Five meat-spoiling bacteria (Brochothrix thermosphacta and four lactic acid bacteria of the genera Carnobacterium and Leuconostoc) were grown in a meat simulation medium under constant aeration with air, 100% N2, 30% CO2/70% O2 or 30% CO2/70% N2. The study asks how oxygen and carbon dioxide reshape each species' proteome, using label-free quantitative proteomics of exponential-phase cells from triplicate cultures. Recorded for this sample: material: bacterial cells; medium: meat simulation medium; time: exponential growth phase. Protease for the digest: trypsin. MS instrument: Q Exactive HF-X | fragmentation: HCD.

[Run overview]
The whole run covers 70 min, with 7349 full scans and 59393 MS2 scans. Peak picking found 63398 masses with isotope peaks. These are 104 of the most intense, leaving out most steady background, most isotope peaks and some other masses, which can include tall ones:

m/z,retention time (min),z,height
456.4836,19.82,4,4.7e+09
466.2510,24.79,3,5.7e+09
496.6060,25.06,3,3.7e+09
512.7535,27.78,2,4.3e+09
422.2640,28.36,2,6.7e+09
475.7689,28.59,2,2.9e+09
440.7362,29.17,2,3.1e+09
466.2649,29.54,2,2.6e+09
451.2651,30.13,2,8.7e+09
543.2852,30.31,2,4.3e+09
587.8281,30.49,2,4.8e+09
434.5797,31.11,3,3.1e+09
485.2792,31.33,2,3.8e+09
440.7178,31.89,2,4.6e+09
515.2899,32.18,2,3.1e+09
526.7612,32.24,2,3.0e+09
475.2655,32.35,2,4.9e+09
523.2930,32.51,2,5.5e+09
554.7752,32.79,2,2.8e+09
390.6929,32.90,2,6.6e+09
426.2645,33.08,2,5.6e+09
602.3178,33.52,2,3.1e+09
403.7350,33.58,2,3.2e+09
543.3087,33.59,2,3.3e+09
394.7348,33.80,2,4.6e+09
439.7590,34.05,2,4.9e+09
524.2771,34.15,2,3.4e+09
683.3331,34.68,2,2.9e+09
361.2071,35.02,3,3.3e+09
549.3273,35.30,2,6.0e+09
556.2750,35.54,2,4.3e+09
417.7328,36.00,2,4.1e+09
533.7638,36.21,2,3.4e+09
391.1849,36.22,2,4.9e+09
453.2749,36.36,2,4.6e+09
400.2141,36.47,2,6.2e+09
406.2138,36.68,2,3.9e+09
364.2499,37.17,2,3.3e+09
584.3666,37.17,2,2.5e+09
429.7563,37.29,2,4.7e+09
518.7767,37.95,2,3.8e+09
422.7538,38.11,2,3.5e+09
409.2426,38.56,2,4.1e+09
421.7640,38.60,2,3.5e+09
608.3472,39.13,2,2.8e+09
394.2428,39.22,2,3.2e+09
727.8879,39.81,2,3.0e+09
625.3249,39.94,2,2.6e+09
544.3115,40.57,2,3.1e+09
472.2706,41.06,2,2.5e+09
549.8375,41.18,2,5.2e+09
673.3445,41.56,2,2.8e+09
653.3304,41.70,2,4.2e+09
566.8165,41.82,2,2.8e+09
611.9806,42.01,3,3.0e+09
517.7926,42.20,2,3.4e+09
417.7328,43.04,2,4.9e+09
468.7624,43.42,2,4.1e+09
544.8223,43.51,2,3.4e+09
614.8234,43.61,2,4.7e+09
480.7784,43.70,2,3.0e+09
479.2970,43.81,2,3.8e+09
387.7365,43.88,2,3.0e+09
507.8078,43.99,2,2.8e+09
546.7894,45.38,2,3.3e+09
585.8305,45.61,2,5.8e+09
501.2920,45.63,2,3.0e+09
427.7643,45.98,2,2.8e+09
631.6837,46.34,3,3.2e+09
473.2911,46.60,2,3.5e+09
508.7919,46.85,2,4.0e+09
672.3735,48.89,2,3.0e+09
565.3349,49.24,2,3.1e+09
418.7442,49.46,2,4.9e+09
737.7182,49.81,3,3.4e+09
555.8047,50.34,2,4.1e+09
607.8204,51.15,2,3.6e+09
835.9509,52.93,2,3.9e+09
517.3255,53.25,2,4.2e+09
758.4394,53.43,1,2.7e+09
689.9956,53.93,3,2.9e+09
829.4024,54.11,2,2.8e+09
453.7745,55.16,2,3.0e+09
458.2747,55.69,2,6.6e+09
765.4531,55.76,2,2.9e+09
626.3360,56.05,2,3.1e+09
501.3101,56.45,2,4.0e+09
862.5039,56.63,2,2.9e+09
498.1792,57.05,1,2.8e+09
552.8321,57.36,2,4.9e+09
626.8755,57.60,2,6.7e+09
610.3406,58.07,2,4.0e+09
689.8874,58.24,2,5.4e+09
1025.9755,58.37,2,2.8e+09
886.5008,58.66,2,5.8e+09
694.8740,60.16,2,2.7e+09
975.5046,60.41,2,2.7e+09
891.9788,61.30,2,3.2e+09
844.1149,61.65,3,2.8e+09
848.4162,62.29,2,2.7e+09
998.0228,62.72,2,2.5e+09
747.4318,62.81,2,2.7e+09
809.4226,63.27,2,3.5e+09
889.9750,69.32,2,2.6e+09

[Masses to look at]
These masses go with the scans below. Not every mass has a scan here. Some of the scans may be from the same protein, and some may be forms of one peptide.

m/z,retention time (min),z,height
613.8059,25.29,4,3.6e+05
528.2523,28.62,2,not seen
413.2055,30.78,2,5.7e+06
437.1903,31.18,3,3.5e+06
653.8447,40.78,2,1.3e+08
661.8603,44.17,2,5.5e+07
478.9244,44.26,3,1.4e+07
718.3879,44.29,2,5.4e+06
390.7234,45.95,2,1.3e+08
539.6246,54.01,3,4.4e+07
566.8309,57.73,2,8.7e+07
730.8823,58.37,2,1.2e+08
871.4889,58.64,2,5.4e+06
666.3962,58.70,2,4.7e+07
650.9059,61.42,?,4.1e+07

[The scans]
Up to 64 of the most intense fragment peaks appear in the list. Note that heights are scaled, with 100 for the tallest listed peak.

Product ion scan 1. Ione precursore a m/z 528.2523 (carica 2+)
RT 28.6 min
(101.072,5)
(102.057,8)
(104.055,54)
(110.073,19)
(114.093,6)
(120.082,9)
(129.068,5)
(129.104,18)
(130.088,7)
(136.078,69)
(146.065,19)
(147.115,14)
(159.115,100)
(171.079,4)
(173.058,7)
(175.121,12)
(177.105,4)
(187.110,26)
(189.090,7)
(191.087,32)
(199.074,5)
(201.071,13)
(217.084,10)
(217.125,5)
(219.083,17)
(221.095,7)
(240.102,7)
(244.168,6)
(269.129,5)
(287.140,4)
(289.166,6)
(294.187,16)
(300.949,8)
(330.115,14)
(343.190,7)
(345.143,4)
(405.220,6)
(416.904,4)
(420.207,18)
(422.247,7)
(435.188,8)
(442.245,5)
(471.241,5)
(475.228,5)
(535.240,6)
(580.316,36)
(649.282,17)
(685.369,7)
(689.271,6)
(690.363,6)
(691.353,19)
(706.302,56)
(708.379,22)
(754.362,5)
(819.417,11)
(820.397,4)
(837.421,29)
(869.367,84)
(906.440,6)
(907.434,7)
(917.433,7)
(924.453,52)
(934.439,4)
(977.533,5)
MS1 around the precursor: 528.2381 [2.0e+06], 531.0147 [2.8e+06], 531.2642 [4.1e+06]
First choice: MSEQGTQFK, 0.99
Source protein: Uncharacterized protein (KIJ12_01790, A0A9Q3SWK7)
Fragment annotation: 147.115 [y1], 294.187 [y2], 422.247 [y3], 580.316 [y5], 708.379 [y6], 837.421 [y7], 924.453 [y8], 219.083 [b2], 129.104 [y1-18], 130.088 [y1-17], 405.220 [y3-17], 690.363 [y6-18], 691.353 [y6-17], 819.417 [y7-18], 820.397 [y7-17], 906.440 [y8-18], 907.434 [y8-17], 201.071 [b2-18], 330.115 [b3-18], 191.087 [a2], 269.129 [int QGT-18], 287.140 [int QGT], 345.143 [int SEQ], 101.072 [imm(Q)], 102.057 [imm(E)], 104.055 [imm(M)], 120.082 [imm(F)]
Probably co-isolated: SVYGNDMNR (2+), giving 175.121 [y1], 187.110 [b2], 289.166 [y2], 420.207 [y3], 535.240 [y4], 649.282 [y5], 706.302 [y6], 869.367 [y7]

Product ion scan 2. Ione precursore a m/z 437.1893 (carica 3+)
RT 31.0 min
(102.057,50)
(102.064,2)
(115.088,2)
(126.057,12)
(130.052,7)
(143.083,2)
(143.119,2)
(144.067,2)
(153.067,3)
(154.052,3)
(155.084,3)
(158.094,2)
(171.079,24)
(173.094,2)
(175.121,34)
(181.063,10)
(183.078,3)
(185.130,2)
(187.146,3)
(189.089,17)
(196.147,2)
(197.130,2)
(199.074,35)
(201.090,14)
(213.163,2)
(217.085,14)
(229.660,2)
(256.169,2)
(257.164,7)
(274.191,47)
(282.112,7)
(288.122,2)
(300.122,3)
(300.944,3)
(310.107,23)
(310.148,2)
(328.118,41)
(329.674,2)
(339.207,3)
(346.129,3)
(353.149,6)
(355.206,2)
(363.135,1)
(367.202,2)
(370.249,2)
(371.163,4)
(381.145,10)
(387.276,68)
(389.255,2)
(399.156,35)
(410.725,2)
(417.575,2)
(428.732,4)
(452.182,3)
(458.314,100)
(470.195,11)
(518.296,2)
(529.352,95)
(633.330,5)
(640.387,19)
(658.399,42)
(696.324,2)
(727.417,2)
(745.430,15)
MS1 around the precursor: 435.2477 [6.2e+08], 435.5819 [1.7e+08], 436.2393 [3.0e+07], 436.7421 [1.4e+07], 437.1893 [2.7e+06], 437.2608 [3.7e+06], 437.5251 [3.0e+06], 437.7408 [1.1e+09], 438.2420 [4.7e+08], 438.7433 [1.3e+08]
First choice: unidentified

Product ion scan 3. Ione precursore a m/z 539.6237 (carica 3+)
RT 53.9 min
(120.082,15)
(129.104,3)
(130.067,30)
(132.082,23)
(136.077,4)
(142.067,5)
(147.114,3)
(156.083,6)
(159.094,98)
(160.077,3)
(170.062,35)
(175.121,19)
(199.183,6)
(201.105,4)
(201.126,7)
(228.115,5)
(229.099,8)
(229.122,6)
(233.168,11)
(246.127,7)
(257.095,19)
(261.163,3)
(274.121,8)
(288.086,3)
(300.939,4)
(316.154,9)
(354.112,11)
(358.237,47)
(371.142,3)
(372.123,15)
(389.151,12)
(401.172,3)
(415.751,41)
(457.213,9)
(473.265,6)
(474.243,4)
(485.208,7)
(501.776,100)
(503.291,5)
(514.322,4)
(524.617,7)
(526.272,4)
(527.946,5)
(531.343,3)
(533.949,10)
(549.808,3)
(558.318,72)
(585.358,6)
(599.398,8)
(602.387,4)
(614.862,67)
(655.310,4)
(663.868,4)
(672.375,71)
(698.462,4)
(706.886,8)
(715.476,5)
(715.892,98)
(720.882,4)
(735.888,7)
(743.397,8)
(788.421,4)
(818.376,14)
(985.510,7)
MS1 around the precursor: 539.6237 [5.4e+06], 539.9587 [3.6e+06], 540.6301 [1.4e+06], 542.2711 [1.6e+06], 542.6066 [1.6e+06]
First choice: WSDLIGDDLASLRR, 0.99
Source protein: Uncharacterized protein (KIJ12_01790, A0A9Q3SWK7)
Fragment annotation: 175.121 [y1], 531.343 [y4], 602.387 [y5], 358.237 [y6^2], 415.751 [y7^2], 473.265 [y8^2], 501.776 [y9^2], 558.318 [y10^2], 614.862 [y11^2], 672.375 [y12^2], 715.892 [y13^2], 274.121 [b2], 389.151 [b3], 585.358 [y5-17], 985.510 [y9-17], 549.808 [y10-17^2], 663.868 [y12-17^2], 706.886 [y13-18^2], 371.142 [b3-18], 246.127 [a2], 533.949 [parent-17^3], 201.126 [int SL], 229.122 [int DL], 288.086 [int GDD], 316.154 [int SDL], 401.172 [int IGDD], 159.094 [imm(W)]

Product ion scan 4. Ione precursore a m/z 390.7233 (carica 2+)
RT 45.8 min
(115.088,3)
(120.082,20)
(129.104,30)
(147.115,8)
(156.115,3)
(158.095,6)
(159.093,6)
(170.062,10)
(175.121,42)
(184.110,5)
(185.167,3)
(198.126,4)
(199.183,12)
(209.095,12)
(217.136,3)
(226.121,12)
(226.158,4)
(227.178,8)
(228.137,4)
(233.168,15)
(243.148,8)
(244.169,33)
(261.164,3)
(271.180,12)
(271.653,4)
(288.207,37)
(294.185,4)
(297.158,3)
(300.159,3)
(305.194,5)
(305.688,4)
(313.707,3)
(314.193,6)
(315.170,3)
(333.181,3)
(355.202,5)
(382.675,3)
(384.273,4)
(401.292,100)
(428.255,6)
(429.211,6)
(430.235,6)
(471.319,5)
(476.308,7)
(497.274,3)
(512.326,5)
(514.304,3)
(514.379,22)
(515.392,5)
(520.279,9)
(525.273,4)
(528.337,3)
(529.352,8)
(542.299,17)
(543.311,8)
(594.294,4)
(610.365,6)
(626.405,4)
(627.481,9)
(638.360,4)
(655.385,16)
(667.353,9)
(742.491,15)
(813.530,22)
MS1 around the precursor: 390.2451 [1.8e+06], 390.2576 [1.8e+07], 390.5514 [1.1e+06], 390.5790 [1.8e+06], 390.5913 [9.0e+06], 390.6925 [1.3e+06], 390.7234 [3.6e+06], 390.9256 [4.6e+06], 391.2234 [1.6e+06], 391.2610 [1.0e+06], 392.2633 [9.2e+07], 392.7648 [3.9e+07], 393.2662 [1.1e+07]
First choice: no reliable match

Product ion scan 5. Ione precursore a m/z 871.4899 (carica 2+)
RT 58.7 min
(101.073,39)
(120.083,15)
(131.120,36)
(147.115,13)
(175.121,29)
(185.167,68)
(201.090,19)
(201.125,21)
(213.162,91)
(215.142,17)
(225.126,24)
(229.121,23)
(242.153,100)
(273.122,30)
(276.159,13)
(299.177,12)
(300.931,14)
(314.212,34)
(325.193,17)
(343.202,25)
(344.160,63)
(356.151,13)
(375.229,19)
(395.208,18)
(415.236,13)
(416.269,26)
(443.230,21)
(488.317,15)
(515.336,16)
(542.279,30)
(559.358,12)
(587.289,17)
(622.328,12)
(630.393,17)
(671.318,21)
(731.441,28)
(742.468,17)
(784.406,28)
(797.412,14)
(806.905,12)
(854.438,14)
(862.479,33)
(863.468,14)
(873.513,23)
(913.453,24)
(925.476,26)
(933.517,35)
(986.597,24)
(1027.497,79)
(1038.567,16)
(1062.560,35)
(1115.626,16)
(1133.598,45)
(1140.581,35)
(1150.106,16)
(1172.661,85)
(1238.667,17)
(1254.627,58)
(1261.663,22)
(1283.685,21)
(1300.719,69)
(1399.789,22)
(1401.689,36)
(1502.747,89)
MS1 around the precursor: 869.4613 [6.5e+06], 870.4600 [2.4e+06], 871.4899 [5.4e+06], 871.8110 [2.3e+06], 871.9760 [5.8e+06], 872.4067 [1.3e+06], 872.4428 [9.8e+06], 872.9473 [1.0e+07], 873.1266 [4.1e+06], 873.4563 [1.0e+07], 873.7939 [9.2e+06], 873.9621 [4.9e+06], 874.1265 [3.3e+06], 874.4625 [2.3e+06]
First choice: unknown

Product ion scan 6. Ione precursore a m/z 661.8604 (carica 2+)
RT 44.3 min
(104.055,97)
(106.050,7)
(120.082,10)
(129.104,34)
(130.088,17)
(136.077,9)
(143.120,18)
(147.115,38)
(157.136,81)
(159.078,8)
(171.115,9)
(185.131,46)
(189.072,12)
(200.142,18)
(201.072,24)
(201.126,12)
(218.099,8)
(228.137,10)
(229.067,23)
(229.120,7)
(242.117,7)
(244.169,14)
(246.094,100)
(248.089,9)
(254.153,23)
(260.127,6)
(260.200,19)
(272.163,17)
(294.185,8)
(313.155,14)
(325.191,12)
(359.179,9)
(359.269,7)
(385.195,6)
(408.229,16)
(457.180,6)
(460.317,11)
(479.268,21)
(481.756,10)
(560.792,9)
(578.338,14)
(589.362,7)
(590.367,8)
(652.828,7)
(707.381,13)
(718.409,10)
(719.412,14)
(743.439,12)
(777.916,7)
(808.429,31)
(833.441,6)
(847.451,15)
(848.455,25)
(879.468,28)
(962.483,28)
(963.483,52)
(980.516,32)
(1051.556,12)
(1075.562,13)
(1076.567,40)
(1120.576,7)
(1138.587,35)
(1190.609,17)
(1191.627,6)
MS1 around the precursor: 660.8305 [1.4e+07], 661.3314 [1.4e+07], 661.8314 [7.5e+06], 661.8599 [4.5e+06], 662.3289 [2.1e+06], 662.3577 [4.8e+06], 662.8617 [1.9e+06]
First choice: ALSATATEVANFK, 0.99
Source protein: Uncharacterized protein (KIJ12_01790, A0A9Q3SWK7)
Fragment annotation: 147.115 [y1], 294.185 [y2], 408.229 [y3], 479.268 [y4], 578.338 [y5], 707.381 [y6], 808.429 [y7], 879.468 [y8], 980.516 [y9], 1051.556 [y10], 1138.587 [y11], 185.131 [b2], 272.163 [b3], 129.104 [y1-18], 130.088 [y1-17], 963.483 [y9-17], 481.756 [y9-18^2], 1120.576 [y11-18], 560.792 [y11-18^2], 254.153 [b3-18], 325.191 [b4-18], 157.136 [a2], 244.169 [a3], 143.120 [int VA-28], 159.078 [int SA], 171.115 [int VA], 201.126 [int LS], 229.120 [int EV], 242.117 [int SAT-18], 260.127 [int SAT], 120.082 [imm(F)]

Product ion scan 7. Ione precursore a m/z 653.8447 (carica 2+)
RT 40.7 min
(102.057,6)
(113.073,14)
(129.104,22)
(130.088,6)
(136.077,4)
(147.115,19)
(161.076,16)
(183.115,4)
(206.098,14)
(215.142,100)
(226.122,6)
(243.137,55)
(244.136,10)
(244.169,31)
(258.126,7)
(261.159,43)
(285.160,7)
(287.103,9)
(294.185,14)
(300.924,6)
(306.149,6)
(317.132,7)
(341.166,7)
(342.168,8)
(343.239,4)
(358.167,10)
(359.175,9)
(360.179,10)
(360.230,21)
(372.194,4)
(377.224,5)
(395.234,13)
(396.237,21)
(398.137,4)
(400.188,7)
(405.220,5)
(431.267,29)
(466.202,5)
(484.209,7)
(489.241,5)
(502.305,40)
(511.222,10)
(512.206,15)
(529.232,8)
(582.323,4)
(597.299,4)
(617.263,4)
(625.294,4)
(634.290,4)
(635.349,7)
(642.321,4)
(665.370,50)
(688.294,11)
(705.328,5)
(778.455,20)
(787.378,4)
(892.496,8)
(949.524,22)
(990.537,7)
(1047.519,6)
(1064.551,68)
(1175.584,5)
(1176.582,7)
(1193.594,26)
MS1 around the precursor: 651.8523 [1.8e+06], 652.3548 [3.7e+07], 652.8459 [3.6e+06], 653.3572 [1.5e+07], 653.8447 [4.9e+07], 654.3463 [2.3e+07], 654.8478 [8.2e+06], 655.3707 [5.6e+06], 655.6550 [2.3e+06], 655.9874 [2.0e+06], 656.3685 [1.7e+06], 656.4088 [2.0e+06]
First choice: IEDGNLYAAVNK, 0.99
Source protein: Uncharacterized protein (KIJ12_01790, A0A9Q3SWK7)
Fragment annotation: 147.115 [y1], 261.159 [y2], 360.230 [y3], 431.267 [y4], 502.305 [y5], 665.370 [y6], 778.455 [y7], 892.496 [y8], 949.524 [y9], 1064.551 [y10], 1193.594 [y11], 597.299 [y11^2], 243.137 [b2], 358.167 [b3], 529.232 [b5], 642.321 [b6], 129.104 [y1-18], 130.088 [y1-17], 244.136 [y2-17], 1047.519 [y10-17], 1175.584 [y11-18], 511.222 [b5-18], 512.206 [b5-17], 625.294 [b6-17], 787.378 [b7-18], 215.142 [a2], 285.160 [int GNL], 287.103 [int DGN], 306.149 [int YAA], 400.188 [int DGNL], 405.220 [int YAAV], 102.057 [imm(E)], 136.077 [imm(Y)], 1176.582 [y11-18 M+1]

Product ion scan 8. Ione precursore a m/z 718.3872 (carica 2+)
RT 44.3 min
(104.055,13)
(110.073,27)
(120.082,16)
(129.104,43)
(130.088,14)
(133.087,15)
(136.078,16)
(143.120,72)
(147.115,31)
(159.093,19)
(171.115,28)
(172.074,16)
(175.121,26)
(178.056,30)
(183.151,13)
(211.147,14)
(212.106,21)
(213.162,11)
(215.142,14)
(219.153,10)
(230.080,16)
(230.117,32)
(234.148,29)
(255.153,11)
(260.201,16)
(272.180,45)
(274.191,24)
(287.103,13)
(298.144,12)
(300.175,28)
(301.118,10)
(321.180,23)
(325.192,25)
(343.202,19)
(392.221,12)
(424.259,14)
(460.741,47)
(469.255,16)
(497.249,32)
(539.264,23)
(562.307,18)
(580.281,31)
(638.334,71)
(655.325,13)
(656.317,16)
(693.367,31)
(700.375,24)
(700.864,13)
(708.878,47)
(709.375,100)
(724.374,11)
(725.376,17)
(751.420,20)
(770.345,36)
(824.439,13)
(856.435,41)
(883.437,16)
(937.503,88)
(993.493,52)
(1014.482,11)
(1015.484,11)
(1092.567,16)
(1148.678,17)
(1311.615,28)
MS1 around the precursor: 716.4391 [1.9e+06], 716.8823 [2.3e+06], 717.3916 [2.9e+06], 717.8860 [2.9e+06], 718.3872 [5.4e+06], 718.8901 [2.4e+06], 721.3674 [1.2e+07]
First choice: QTLVHYLGMASSK as its M+1 isotope, 0.99
Source protein: Prenyltransferase (KIJ12_00890, A0A9Q3SVK4)
Fragment annotation: 147.115 [y1], 234.148 [y2], 321.180 [y3], 392.221 [y4], 580.281 [y6], 693.367 [y7], 856.435 [y8], 993.493 [y9], 497.249 [y9^2], 1092.567 [y10], 230.117 [b2], 343.202 [b3], 129.104 [y1-18], 130.088 [y1-17], 212.106 [b2-18], 325.192 [b3-18], 424.259 [b4-18], 562.307 [b5-17], 725.376 [b6-17], 708.878 [parent-18^2], 709.375 [parent-17^2], 143.120 [int LG-28], 171.115 [int LG], 213.162 [int LV], 215.142 [int TL], 104.055 [imm(M)], 110.073 [imm(H)], 136.078 [imm(Y)]

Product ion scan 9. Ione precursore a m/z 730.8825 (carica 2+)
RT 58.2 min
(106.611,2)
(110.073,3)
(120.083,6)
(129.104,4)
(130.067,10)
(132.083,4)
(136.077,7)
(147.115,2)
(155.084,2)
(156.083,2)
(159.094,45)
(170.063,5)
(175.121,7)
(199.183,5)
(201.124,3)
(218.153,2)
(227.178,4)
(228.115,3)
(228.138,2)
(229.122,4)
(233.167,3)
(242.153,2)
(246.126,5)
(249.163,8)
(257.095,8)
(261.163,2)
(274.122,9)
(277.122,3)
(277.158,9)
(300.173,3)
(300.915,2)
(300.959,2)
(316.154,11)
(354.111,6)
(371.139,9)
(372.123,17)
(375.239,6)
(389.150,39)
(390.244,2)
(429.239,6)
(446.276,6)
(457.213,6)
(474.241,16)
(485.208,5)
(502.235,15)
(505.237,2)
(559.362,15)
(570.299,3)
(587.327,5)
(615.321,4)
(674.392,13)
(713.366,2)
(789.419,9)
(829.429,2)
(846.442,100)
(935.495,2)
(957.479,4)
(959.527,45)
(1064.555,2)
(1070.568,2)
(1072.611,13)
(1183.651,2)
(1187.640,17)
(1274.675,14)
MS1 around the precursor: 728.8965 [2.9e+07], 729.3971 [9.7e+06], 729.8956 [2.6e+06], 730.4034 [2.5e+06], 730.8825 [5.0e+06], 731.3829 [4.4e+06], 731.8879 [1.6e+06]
Relative to scan 3, the neutral mass is about 156.10 Da lighter. The peaks in common include that scan's b2, b3 and y1. Shifted by that mass: that scan's y4 to 375.239 (y3 here), y5 to 446.276 (y4 here).
First choice: WSDLIGDDLASLR, 0.99
Source protein: Uncharacterized protein (KIJ12_01790, A0A9Q3SWK7)
Fragment annotation: 175.121 [y1], 375.239 [y3], 446.276 [y4], 559.362 [y5], 674.392 [y6], 789.419 [y7], 846.442 [y8], 959.527 [y9], 1072.611 [y10], 1187.640 [y11], 1274.675 [y12], 274.122 [b2], 389.150 [b3], 502.235 [b4], 615.321 [b5], 371.139 [b3-18], 246.126 [a2], 474.241 [a4], 587.327 [a5], 199.183 [int LI-28], 201.124 [int SL], 227.178 [int LI], 229.122 [int DL], 316.154 [int SDL], 429.239 [int SDLI], 159.094 [imm(W)]

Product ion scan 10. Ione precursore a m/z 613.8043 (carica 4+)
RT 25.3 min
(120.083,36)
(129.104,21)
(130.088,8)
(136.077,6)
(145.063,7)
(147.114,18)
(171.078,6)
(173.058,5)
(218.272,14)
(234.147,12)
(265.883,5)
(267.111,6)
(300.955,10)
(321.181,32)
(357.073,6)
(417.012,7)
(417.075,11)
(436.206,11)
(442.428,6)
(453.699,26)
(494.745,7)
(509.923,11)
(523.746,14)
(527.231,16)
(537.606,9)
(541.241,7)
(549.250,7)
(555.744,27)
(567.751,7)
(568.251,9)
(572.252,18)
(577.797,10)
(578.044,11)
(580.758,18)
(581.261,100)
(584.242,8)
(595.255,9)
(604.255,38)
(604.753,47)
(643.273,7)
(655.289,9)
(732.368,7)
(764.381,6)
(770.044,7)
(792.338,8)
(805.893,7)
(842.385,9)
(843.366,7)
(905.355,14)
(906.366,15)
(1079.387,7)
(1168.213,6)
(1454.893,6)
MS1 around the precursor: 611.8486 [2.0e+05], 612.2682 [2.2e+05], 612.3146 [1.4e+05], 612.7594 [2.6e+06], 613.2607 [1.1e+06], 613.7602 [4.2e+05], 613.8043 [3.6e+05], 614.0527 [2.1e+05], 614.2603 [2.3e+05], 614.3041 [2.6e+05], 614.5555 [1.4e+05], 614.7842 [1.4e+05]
First choice: no peptide assigned

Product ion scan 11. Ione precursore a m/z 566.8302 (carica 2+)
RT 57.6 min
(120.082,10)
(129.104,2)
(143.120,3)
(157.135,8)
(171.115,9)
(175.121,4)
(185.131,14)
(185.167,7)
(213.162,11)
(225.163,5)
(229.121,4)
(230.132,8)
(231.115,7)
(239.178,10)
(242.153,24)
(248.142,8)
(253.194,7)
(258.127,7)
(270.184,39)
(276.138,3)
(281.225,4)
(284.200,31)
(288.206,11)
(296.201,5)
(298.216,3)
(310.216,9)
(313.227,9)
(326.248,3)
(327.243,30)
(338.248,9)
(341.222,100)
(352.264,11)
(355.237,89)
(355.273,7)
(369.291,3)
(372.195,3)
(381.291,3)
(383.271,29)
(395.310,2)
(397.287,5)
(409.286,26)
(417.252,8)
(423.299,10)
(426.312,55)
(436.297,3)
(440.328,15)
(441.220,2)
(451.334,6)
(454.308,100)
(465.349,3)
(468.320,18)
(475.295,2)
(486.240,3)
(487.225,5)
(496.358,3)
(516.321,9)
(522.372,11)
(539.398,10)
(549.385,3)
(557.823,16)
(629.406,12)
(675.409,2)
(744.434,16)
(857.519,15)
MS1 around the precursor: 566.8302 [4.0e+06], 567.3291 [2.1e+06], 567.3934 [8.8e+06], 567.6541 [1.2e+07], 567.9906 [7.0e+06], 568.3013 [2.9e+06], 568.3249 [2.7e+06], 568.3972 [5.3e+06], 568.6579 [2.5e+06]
First choice: QFLDLVEIR, 0.90
Source protein: Prenyltransferase (KIJ12_00890, A0A9Q3SVK4)
Fragment annotation: 175.121 [y1], 288.206 [y2], 417.252 [y3], 516.321 [y4], 629.406 [y5], 744.434 [y6], 857.519 [y7], 276.138 [b2], 258.127 [b2-18], 372.195 [b3-17], 486.240 [b4-18], 487.225 [b4-17], 248.142 [a2], 557.823 [parent-18^2], 120.082 [imm(F)]

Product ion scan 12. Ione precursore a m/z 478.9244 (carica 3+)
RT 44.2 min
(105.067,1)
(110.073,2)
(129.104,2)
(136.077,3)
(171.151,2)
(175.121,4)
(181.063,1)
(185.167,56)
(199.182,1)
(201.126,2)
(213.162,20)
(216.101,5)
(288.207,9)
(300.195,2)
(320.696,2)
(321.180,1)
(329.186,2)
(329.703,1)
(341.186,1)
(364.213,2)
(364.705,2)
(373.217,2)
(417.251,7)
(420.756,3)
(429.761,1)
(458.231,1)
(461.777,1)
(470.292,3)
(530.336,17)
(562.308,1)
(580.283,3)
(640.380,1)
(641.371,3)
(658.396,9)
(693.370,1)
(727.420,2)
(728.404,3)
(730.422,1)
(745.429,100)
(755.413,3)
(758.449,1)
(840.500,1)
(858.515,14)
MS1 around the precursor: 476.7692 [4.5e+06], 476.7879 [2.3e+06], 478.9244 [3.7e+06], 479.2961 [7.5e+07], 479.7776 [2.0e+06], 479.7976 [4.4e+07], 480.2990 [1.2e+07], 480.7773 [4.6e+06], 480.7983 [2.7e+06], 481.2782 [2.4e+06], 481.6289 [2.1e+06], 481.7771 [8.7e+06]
First choice: QTLVHYLGMASSK, 0.90
Source protein: Prenyltransferase (KIJ12_00890, A0A9Q3SVK4)
Fragment annotation: 321.180 [y3], 580.283 [y6], 693.370 [y7], 129.104 [y1-18], 562.308 [b5-17], 110.073 [imm(H)], 136.077 [imm(Y)]

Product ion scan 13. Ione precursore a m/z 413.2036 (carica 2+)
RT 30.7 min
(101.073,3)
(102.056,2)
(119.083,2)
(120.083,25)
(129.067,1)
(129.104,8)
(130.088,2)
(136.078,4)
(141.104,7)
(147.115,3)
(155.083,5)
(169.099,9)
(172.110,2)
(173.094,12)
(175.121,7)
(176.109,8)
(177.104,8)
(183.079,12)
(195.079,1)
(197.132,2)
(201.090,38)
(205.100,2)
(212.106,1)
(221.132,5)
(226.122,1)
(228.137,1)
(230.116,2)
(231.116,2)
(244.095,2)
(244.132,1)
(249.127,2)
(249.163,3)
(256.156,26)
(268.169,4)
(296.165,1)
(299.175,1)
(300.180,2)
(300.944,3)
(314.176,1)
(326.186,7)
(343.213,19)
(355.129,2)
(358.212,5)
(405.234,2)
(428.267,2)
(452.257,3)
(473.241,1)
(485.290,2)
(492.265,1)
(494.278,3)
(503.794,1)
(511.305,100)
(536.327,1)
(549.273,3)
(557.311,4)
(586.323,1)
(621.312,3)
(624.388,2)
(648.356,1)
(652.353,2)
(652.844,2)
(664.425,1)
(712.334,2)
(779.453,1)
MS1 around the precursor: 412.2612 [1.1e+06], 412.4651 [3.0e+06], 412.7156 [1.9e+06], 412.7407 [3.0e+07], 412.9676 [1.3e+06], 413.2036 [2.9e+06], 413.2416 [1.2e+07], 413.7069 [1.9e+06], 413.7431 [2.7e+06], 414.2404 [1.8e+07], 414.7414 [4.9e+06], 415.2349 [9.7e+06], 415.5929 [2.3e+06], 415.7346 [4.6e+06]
First choice: unknown

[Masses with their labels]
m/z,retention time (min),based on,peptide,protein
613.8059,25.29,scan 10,unassigned,-
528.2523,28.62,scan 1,MSEQGTQFK,Uncharacterized protein (A0A9Q3SWK7)
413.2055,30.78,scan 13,unassigned,-
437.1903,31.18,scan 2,unassigned,-
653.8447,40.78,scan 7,IEDGNLYAAVNK,Uncharacterized protein (A0A9Q3SWK7)
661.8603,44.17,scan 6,ALSATATEVANFK,Uncharacterized protein (A0A9Q3SWK7)
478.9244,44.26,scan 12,QTLVHYLGMASSK,Prenyltransferase (A0A9Q3SVK4)
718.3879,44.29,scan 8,QTLVHYLGMASSK as its M+1 isotope,Prenyltransferase (A0A9Q3SVK4)
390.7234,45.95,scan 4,unassigned,-
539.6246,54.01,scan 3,WSDLIGDDLASLRR,Uncharacterized protein (A0A9Q3SWK7)
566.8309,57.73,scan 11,QFLDLVEIR,Prenyltransferase (A0A9Q3SVK4)
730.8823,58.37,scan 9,WSDLIGDDLASLR,Uncharacterized protein (A0A9Q3SWK7)
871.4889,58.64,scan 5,unassigned,-
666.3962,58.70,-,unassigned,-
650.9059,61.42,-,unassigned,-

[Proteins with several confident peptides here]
- Scans 1, 3, 6, 7 and 9: 5 peptides of Uncharacterized protein (KIJ12_01790, A0A9Q3SWK7). These scans cover residues 1-9, 11-23, 28-39 and 50-63 of its 99 residues.
- Scans 8, 11 and 12: 2 peptides of Prenyltransferase (KIJ12_00890, A0A9Q3SVK4). These scans cover residues 5-13 and 205-217 of its 295 residues.